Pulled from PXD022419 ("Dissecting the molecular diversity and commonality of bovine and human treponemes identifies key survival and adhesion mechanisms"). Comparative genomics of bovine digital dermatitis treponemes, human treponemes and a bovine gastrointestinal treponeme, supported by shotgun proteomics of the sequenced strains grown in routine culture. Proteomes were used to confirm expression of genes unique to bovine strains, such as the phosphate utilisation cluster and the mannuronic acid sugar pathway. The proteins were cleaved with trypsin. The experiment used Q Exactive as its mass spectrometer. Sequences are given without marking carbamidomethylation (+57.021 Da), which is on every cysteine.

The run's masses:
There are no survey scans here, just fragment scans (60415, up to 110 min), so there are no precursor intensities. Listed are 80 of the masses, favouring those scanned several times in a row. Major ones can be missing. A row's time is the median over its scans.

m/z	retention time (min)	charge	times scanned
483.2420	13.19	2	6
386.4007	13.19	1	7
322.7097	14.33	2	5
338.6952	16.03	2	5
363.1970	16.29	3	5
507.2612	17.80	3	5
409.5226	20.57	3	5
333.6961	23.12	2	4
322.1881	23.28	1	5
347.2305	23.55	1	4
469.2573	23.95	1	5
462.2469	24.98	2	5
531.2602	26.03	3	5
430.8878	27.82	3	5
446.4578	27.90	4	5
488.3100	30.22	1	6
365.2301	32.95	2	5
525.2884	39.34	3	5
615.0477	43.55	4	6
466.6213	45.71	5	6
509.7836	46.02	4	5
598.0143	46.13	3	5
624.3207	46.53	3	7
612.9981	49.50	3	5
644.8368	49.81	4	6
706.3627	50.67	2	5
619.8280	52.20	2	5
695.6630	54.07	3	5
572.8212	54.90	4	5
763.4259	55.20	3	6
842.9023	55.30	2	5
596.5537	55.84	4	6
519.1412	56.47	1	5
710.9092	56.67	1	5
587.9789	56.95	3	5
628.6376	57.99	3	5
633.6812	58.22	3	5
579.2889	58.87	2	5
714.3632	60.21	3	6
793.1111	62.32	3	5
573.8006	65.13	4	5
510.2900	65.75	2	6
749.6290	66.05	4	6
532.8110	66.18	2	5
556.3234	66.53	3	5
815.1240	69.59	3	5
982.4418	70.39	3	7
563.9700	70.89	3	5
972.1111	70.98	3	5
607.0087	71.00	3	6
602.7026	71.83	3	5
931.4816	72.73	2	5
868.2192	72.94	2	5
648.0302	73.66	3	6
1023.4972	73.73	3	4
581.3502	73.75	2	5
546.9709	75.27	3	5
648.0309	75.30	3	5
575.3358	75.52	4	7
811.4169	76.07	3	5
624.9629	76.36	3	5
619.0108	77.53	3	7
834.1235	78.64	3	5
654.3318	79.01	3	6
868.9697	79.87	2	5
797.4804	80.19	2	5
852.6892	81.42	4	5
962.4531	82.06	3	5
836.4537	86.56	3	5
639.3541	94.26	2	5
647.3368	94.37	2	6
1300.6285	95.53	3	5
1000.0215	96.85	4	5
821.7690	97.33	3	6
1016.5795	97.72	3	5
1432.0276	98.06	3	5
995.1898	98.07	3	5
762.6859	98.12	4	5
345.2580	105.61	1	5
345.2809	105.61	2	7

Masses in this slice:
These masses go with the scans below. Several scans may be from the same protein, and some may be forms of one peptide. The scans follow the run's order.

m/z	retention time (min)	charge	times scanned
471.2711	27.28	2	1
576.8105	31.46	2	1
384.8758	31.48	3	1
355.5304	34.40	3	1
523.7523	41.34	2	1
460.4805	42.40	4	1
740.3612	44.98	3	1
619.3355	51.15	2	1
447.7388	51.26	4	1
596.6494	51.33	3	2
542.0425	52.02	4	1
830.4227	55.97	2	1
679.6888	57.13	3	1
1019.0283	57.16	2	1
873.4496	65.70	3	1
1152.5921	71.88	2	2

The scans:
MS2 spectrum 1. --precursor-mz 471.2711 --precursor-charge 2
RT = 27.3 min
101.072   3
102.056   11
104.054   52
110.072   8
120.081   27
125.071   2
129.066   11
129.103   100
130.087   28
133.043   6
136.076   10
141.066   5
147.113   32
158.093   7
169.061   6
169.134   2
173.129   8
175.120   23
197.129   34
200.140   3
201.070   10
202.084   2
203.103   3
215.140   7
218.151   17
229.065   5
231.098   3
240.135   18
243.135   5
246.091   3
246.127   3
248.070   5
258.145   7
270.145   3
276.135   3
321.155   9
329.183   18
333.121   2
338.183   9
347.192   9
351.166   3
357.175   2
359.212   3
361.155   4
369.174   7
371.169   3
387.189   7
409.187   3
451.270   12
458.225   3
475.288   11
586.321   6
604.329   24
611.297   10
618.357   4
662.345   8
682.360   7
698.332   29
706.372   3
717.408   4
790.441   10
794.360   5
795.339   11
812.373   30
Best match: [-17.0265]-QIIEKEAK, secure, 99%
Peak labels:
101.072 Imm-Q
102.056 Imm-E
129.103 y1-H2O
130.087 y1-NH3
147.113 y1
197.129 a2
200.140 y2-H2O
218.151 y2
329.183 y3-H2O
347.192 y3
359.212 y6++
369.174 int. EKE-H2O
387.189 int. EKE
458.225 int. EKEA
475.288 y4
586.321 y5-H2O
604.329 y5
706.372 b6-H2O
717.408 y6
Looks chimeric with: MNSCLYR, 2+, precursor 472.21. Ions: y1 175.120, b2 246.091, b3 333.121, y2 338.183, y3 451.270, y4 611.297, y5 698.332, y6 812.373

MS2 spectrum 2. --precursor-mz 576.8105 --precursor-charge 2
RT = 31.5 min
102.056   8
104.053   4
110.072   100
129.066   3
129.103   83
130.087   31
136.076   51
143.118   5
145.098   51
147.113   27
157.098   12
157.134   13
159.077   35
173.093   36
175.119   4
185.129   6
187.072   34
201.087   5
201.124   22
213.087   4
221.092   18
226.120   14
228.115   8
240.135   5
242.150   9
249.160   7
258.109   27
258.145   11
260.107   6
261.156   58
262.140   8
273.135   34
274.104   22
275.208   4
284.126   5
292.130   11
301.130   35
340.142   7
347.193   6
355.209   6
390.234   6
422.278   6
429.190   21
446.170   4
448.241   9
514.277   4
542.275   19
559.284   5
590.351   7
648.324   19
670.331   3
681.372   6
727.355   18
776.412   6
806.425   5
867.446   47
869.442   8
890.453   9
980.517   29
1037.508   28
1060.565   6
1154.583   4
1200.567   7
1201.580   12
Best match: TAIGEMQFKK, secure, 99%
Peak labels:
102.056 Imm-E
104.053 Imm-M
129.103 y1-H2O
130.087 y1-NH3
145.098 a2
147.113 y1
173.093 b2
242.150 int. AIG
275.208 y2
422.278 y3
446.170 int. GEMQ
681.372 y5
867.446 y7
980.517 y8
Looks chimeric with: HYGALQGLNKAETAEK, 3+, precursor 577.30. Ions: b2 301.130, y3 347.193, b4 429.190, y4 448.241, b5 542.275, y6 648.324, b6 670.331, b7 727.355, y7 776.412, y10 1060.565

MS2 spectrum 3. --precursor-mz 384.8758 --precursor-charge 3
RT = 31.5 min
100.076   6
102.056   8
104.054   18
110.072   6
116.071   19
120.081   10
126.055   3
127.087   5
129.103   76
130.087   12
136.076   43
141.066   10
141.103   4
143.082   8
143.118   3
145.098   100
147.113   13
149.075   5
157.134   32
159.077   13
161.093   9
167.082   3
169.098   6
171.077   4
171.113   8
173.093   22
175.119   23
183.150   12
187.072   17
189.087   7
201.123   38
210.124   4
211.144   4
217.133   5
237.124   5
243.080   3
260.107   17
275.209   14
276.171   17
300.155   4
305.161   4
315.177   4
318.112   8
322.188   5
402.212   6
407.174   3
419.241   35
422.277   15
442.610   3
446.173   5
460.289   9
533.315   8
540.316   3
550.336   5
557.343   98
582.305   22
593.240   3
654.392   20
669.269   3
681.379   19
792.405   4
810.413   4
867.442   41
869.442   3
Same neutral mass as scan 2, at another charge and at about the same time. The peaks in common include that scan's b2, y1, y2, y3, y5 and y7.
Best match: TAIGEMQFKK, secure, 99%
Peak labels:
102.056 Imm-E
104.054 Imm-M
120.081 Imm-F
129.103 y1-H2O
130.087 y1-NH3
145.098 a2
147.113 y1
173.093 b2
275.209 y2
300.155 int. IGE
318.112 int. GEM
407.174 int. MQF
422.277 y3
446.173 int. GEMQ
533.315 y4-NH3
550.336 y4
681.379 y5
792.405 y6-H2O
810.413 y6
867.442 y7

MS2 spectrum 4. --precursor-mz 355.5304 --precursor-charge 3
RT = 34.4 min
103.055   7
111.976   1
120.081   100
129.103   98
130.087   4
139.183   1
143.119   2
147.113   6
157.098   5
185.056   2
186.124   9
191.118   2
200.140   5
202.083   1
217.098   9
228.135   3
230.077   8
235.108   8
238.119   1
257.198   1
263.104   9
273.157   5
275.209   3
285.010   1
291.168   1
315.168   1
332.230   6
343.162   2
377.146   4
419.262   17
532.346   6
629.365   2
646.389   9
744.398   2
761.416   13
Best match: GVFDNLSGKK, secure, 99%
Peak labels:
120.081 Imm-F
129.103 a2
130.087 y1-NH3
147.113 y1
157.098 b2
186.124 int. GK
200.140 int. NL-CO
202.083 int. DN-CO
228.135 int. NL
230.077 int. DN
235.108 int. FD-CO
257.198 y2-H2O
263.104 int. FD
273.157 int. SGK
275.209 y2
315.168 int. NLS
332.230 y3
343.162 int. DNL
377.146 int. FDN
419.262 y4
532.346 y5
629.365 y6-NH3
646.389 y6
761.416 y7

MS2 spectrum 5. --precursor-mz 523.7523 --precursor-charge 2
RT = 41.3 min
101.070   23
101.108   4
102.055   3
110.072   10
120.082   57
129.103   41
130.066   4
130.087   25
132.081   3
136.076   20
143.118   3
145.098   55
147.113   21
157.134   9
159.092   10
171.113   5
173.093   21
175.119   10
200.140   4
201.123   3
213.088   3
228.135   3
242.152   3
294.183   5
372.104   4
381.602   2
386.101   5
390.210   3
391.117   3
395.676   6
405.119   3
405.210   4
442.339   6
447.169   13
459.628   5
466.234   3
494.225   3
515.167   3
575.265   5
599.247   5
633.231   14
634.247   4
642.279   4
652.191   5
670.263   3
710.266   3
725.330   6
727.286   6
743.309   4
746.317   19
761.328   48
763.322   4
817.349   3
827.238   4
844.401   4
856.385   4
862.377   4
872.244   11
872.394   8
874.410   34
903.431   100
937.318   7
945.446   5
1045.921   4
Compared with scan 3, the neutral mass is about 106.12 Da lighter. Recurring here: scan 3's b2 and y1. Shifted by that mass: scan 3's y7 to 761.328 (y6 here).
Best match: TAIGEMQFK with a sodium ion in place of a proton (+21.982 Da) (unlocalised), probable, 90%
Peak labels:
101.070 Imm-Q
101.108 Imm-K
120.082 Imm-F
129.103 y1-H2O
130.087 y1-NH3
145.098 a2
147.113 y1
173.093 b2
242.152 int. AIG
294.183 y2
405.210 y3-NH3
494.225 b5
743.309 y6-H2O
761.328 y6
874.410 y7
945.446 y8

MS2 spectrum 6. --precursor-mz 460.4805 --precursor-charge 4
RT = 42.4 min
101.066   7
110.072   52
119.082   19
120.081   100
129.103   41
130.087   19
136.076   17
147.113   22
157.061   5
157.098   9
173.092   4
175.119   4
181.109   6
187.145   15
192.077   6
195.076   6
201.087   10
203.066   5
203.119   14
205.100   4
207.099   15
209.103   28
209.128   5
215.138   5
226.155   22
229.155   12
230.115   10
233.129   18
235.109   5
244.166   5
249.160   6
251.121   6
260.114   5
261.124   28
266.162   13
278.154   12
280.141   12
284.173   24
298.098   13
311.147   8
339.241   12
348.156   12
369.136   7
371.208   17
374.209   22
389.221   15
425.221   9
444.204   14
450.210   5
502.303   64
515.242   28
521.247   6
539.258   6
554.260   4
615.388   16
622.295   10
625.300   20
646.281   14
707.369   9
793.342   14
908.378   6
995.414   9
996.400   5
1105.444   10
Best match: KPYLITQSDFMACHK, secure, 99%
Peak labels:
110.072 Imm-H
120.081 Imm-F
129.103 y1-H2O
130.087 y1-NH3
136.076 Imm-Y
147.113 y1
187.145 int. IT-CO
203.066 int. SD
209.128 b2-NH3
215.138 int. IT
226.155 b2
230.115 int. TQ
233.129 int. PY-CO
261.124 int. PY
266.162 y2-H2O
284.173 y2
298.098 int. CH
369.136 int. ACH
371.208 b3-H2O
374.209 int. PYL
389.221 b3
444.204 y3
502.303 b4
515.242 y4
615.388 b5
646.281 y5
793.342 y6
908.378 y7
995.414 y8
Looks chimeric with: AHASTATIAEFMK, 3+, precursor 459.90. Ions: b2 209.103, y2 278.154, b3 280.141, y3 425.221, b6 539.258, y5 625.300

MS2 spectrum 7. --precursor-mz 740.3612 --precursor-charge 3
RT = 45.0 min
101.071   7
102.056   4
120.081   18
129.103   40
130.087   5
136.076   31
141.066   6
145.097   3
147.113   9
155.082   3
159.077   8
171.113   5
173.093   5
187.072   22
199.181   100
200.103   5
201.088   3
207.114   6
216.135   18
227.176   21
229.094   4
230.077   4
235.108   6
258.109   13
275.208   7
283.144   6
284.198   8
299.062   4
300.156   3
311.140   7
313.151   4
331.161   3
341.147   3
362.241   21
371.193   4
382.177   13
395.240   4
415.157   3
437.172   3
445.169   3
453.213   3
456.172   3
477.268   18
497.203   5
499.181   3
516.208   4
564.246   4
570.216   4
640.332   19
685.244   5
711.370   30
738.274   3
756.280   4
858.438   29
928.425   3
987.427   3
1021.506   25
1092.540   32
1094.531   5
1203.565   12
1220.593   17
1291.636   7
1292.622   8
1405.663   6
Best match: IIGEATDNNAQAYFAYDSKK, secure, 99%
Peak labels:
101.071 Imm-Q
102.056 Imm-E
120.081 Imm-F
129.103 y1-H2O
130.087 y1-NH3
136.076 Imm-Y
145.097 int. AT-CO
147.113 y1
155.082 int. AT-H2O
159.077 int. GE-CO
171.113 int. IG
173.093 int. AT
187.072 int. GE
199.181 a2
200.103 int. AQ
201.088 int. EA
207.114 int. AY-CO
216.135 int. SK
227.176 b2
229.094 int. NN
230.077 int. DN
235.108 int. AY
258.109 int. GEA
275.208 y2
283.144 int. YF-CO
284.198 b3
300.156 int. IGE
311.140 int. YF
313.151 int. DSK-H2O
331.161 int. DSK
362.241 y3
371.193 int. IGEA
382.177 int. AYF
415.157 int. DNNA
445.169 int. TDNN
453.213 int. AYFA
477.268 y4
497.203 int. FAYD
640.332 y5
711.370 y6
858.438 y7
1021.506 y8
1092.540 y9
1203.565 y10-NH3
1220.593 y10
1291.636 y11

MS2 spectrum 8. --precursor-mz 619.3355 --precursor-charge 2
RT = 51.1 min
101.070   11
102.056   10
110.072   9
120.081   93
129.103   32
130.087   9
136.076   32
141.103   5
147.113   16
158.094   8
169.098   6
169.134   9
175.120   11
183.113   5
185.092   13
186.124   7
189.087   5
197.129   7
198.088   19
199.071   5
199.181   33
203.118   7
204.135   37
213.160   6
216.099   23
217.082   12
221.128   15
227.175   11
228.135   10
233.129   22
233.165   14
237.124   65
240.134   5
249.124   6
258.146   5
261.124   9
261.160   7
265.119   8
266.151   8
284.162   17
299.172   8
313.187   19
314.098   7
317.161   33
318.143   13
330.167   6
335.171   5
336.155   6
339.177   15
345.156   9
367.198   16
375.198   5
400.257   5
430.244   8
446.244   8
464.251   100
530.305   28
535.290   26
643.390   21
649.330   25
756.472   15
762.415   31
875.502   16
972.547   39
Best match: GGTFLLNAPYGK, secure, 99%
Peak labels:
120.081 Imm-F
129.103 y1-H2O
130.087 y1-NH3
136.076 Imm-Y
141.103 int. AP-CO
147.113 y1
169.098 int. AP
186.124 y2-H2O
198.088 b3-H2O
199.181 int. LL-CO
204.135 y2
216.099 b3
221.128 int. TF-CO
227.175 int. LL
228.135 int. LN
233.129 int. PY-CO
233.165 int. FL-CO
249.124 int. TF
261.124 int. PY
261.160 int. FL
299.172 int. LNA
318.143 int. PYG
345.156 b4-H2O
367.198 y3
446.244 y4-H2O
464.251 y4
535.290 y5
649.330 y6
762.415 y7
875.502 y8
Looks chimeric with: TYSELIGNIAR, 2+, precursor 618.84. Ions: y1 175.120, b2 265.119, y5 530.305, y6 643.390, y7 756.472, y9 972.547

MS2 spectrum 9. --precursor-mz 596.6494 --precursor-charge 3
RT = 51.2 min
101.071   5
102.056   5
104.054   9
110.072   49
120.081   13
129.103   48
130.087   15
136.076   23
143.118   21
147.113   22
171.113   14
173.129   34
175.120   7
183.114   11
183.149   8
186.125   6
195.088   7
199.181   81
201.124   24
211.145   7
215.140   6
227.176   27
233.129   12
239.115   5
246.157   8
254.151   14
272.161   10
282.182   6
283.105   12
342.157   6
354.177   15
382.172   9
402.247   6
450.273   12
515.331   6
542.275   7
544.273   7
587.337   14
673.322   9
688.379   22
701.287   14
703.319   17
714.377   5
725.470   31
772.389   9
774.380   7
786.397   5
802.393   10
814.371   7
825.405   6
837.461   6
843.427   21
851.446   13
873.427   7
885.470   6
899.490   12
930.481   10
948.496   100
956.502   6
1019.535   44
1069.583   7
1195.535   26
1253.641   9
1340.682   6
Best match: KECPFTHYPLILGGR, probable, 90%
Peak labels:
102.056 Imm-E
110.072 Imm-H
120.081 Imm-F
136.076 Imm-Y
175.120 y1
382.172 b6++
402.247 y4
515.331 y5
725.470 y7
Looks chimeric with: ILEGGKTEAVAVTVAPYTHGFVK, 4+, precursor 597.58. Ions: y1 147.113, b2 227.176, y4 450.273, y6 688.379, y7 851.446, b9 899.490, y8 948.496, y9 1019.535

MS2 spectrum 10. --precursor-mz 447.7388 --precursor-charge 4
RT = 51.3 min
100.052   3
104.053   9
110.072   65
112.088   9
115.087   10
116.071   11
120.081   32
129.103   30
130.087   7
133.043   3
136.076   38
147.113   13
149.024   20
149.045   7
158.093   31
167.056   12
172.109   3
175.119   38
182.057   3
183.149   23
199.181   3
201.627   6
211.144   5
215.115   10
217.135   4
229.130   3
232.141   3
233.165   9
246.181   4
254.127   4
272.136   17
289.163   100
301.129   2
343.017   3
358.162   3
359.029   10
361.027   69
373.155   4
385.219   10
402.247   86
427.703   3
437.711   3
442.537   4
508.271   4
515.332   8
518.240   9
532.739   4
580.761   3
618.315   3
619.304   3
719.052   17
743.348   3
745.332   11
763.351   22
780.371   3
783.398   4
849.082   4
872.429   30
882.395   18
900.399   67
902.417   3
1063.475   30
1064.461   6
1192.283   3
The same neutral mass as scan 9, in a different charge state and at about the same time. The peaks in common include scan 9's y1, y4 and y5.
Best match: KECPFTHYPLILGGR, secure, 99%
Peak labels:
110.072 Imm-H
112.088 Imm-R-NH3
120.081 Imm-F
133.043 Imm-C(cam)
136.076 Imm-Y
158.093 y1-NH3
175.119 y1
183.149 int. PL-CO
201.627 y4++
211.144 int. PL
215.115 y2-NH3
232.141 y2
272.136 y3-NH3
289.163 y3
301.129 int. HY
385.219 y4-NH3
402.247 y4
515.332 y5
580.761 b9++
743.348 int. PFTHYP
745.332 b6-H2O
763.351 b6
882.395 b7-H2O
900.399 b7
1063.475 b8

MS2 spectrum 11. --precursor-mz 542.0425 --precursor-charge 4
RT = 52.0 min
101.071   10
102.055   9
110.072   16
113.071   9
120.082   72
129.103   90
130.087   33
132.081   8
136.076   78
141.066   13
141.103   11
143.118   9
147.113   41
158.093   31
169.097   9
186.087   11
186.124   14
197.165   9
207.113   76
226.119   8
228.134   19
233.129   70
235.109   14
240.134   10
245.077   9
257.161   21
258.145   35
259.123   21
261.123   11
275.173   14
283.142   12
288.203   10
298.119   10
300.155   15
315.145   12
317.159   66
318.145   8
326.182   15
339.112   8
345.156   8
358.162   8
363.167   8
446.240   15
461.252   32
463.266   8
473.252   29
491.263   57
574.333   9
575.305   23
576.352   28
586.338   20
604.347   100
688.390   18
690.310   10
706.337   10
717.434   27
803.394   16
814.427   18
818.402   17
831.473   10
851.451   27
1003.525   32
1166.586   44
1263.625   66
Best match: KGGTFLLNAPYGKDEIWQK, secure, 99%
Peak labels:
101.071 Imm-Q
102.055 Imm-E
113.071 b3-H2O++
120.082 Imm-F
129.103 y1-H2O
130.087 y1-NH3
136.076 Imm-Y
147.113 y1
158.093 int. NA-CO
169.097 b2-NH3
186.087 int. NA
186.124 b2
226.119 b3-NH3
228.134 int. LN
233.129 int. PY-CO
245.077 int. DE
257.161 y2-H2O
258.145 y2-NH3
261.123 int. PY
275.173 y2
283.142 int. NAP
315.145 int. WQ
318.145 int. PYG
326.182 b4-H2O
358.162 int. DEI
363.167 int. GGTF
446.240 int. PYGK
461.252 y3
463.266 a5
473.252 b5-H2O
491.263 b5
574.333 y4
576.352 a6
586.338 b6-H2O
604.347 b6
690.310 int. PYGKDE
717.434 b7
818.402 y6
831.473 b8
1003.525 y8
1166.586 y9

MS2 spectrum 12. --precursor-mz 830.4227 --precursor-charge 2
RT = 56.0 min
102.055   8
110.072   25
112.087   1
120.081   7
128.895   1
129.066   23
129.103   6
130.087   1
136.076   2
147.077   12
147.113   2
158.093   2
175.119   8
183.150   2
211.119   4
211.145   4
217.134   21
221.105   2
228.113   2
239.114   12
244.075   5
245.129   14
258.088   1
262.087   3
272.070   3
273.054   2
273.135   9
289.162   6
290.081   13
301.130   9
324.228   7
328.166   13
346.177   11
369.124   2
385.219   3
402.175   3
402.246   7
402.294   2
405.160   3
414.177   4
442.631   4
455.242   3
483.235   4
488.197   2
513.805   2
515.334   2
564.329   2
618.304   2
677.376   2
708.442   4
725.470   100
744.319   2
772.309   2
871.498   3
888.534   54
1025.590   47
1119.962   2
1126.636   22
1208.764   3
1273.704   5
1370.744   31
Against scan 10, this peptide measures about 128.10 Da lighter. Recurring here: scan 10's y1, y3, y4 and y5. Shifted by that mass: that scan's b7 to 772.309 (b6 here).
Best match: ECPFTHYPLILGGR, secure, 99%
Peak labels:
102.055 a1
110.072 Imm-H
112.087 Imm-R-NH3
120.081 Imm-F
136.076 Imm-Y
158.093 y1-NH3
175.119 y1
183.150 int. PL-CO
211.119 int. TH-CO
211.145 int. PL
217.134 int. PF-CO
221.105 int. TH-H2O
239.114 int. TH
245.129 int. PF
262.087 a2
272.070 b2-H2O
273.135 int. HY-CO
289.162 y3
290.081 b2
301.130 int. HY
324.228 int. PLI
328.166 int. PFT-H2O
346.177 int. PFT
369.124 b3-H2O
385.219 y4-NH3
402.175 int. THY
402.246 y4
405.160 int. CPF
483.235 int. PFTH
515.334 y5
677.376 y12-NH3++
708.442 y7-NH3
725.470 y7
744.319 a6
772.309 b6
871.498 y8-NH3
888.534 y8
1025.590 y9
1126.636 y10
1273.704 y11

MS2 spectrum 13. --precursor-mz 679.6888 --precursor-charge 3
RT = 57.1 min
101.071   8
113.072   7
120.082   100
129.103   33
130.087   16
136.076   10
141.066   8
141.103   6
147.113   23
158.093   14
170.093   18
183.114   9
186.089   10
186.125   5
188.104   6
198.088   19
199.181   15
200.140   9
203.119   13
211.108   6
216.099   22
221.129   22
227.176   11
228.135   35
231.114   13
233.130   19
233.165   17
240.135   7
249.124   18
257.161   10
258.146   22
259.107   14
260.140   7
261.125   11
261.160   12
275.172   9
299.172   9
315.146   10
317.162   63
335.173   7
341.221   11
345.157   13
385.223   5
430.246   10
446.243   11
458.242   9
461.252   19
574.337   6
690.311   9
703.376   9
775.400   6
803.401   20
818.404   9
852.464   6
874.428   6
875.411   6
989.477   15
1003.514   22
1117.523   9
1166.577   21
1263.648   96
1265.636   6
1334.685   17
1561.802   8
Relative to scan 11, the neutral mass is about 128.10 Da lighter. Shared peaks include that scan's y1, y2, y3, y4, y6, y8 and y9. Shifted by that mass: that scan's b8 to 703.376 (b7 here).
Best match: GGTFLLNAPYGKDEIWQK, secure, 99%
Peak labels:
101.071 Imm-Q
120.082 Imm-F
129.103 y1-H2O
130.087 y1-NH3
136.076 Imm-Y
147.113 y1
158.093 int. NA-CO
186.089 int. NA
186.125 int. GK
188.104 a3
198.088 b3-H2O
199.181 int. LL-CO
200.140 int. LN-CO
216.099 b3
221.129 int. TF-CO
227.176 int. LL
228.135 int. LN
231.114 int. TF-H2O
233.130 int. PY-CO
233.165 int. FL-CO
249.124 int. TF
257.161 y2-H2O
258.146 y2-NH3
261.125 int. PY
261.160 int. FL
275.172 y2
299.172 int. LNA
315.146 int. WQ
341.221 int. LLN
345.157 b4-H2O
446.243 int. PYGK
458.242 b5-H2O
461.252 y3
574.337 y4
690.311 int. PYGKDE
703.376 b7
818.404 y6
1003.514 y8
1166.577 y9
1263.648 y10
1334.685 b13
1561.802 y13

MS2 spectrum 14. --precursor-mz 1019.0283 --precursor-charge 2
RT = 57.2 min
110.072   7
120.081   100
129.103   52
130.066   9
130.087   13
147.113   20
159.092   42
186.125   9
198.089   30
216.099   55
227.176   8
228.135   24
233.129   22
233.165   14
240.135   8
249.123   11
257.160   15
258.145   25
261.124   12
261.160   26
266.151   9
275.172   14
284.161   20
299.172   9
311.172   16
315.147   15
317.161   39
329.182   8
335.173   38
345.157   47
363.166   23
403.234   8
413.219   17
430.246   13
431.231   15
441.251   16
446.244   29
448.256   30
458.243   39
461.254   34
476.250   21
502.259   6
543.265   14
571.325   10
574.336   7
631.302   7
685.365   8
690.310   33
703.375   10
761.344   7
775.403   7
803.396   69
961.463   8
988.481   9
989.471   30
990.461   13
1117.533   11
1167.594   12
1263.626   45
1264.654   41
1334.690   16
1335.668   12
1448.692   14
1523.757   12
The same neutral mass as scan 13, in a different charge state and at about the same time. The peaks in common include scan 13's b3, b7, b13, y1, y2, y3, y4 and y10.
Best match: GGTFLLNAPYGKDEIWQK, secure, 99%
Peak labels:
120.081 Imm-F
129.103 y1-H2O
130.087 y1-NH3
147.113 y1
159.092 Imm-W
186.125 int. GK
198.089 b3-H2O
216.099 b3
227.176 int. LL
228.135 int. LN
233.129 int. PY-CO
233.165 int. FL-CO
249.123 int. TF
257.160 y2-H2O
258.145 y2-NH3
261.124 int. PY
261.160 int. FL
275.172 y2
299.172 int. LNA
315.147 int. WQ
335.173 a4
345.157 b4-H2O
363.166 b4
446.244 int. PYGK
448.256 a5
458.243 b5-H2O
461.254 y3
476.250 b5
571.325 b6-H2O
574.336 y4
685.365 b7-H2O
690.310 int. PYGKDE
703.375 b7
1263.626 y10
1334.690 b13
1448.692 y12

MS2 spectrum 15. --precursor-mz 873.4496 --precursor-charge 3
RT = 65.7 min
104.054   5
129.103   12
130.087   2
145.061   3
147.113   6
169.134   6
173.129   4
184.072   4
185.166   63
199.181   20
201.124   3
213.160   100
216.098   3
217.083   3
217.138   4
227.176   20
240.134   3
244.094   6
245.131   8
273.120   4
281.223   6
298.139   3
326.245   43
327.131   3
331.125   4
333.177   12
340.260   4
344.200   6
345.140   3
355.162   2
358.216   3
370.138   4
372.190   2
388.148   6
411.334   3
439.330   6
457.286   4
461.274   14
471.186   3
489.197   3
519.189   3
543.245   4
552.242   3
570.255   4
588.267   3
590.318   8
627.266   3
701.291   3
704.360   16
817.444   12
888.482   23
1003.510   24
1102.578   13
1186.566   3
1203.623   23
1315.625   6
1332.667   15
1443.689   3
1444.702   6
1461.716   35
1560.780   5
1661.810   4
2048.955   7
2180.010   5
Best match: VIILMGSGADTVEETVDALNEKGEK, secure, 99%
Peak labels:
104.054 Imm-M
129.103 y1-H2O
130.087 y1-NH3
145.061 int. GS
147.113 y1
173.129 int. TV-CO
185.166 a2
199.181 int. II-CO
201.124 int. TV
213.160 b2
216.098 int. SGA
217.083 int. DT
217.138 int. LM-CO
227.176 int. II
244.094 int. NE
245.131 int. LM
273.120 int. GSGA
326.245 b3
331.125 int. SGAD
333.177 y3
340.260 int. IIL
345.140 int. GADT
358.216 int. ILM
372.190 int. NEK
411.334 a4
439.330 b4
461.274 y4
590.318 y5
704.360 y6
817.444 y7
888.482 y8
1003.510 y9
1102.578 y10
1203.623 y11
1332.667 y12
1443.689 y13-H2O
1461.716 y13
1560.780 y14
2048.955 y20
2180.010 y21

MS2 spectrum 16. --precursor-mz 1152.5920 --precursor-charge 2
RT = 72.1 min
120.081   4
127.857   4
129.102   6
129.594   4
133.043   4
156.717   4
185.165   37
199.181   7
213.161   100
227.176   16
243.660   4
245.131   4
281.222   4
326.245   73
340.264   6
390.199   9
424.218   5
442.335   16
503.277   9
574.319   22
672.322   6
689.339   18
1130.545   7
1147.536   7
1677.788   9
Against scan 15, this peptide measures about 314.16 Da lighter. Recurring here: that scan's b2 and b3. Shifted by that mass: that scan's y6 to 390.199 (y3 here), y7 to 503.277 (y4 here), y8 to 574.319 (y5 here), y9 to 689.339 (y6 here), y13 to 1147.536 (y10 here).
Best match: VIILMGSGADTVEETVDALNEK, probable, 90%
Peak labels:
129.102 y1-H2O
185.165 a2
199.181 int. II-CO
213.161 b2
227.176 int. II
245.131 int. LM
326.245 b3
390.199 y3
503.277 y4
574.319 y5
672.322 y6-NH3
689.339 y6
1147.536 y10
1677.788 y16

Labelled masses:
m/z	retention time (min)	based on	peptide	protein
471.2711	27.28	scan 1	[-17.0265]-QIIEKEAK	nifJ
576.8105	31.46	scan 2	TAIGEMQFKK	nifJ
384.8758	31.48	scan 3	TAIGEMQFKK	nifJ
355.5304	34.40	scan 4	GVFDNLSGKK	nifJ
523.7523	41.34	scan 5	TAIGEMQFK plus a sodium ion in place of a proton (+21.982 Da), site not determined	nifJ
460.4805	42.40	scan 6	KPYLITQSDFMACHK	nifJ
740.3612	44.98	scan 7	IIGEATDNNAQAYFAYDSKK	nifJ
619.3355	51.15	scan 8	GGTFLLNAPYGK	nifJ
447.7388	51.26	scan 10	KECPFTHYPLILGGR	nifJ
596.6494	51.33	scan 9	KECPFTHYPLILGGR	nifJ
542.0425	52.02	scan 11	KGGTFLLNAPYGKDEIWQK	nifJ
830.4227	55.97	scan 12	ECPFTHYPLILGGR	nifJ
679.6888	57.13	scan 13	GGTFLLNAPYGKDEIWQK	nifJ
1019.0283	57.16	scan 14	GGTFLLNAPYGKDEIWQK	nifJ
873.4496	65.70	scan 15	VIILMGSGADTVEETVDALNEKGEK	nifJ
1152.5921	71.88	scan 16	VIILMGSGADTVEETVDALNEK	nifJ

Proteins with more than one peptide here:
- Scans 1, 2, 3, 4, 5, 6, 7, 8, 9, 10, 11, 12, 13, 14, 15 and 16: 13 peptides of Pyruvate:ferredoxin (Flavodoxin) oxidoreductase (nifJ, A0AAE6IT83, Treponema phagedenis). These scans cover residues 273-297, 347-370, 385-394, 447-466, 484-498, 513-531 and 539-546 of its 1184 residues.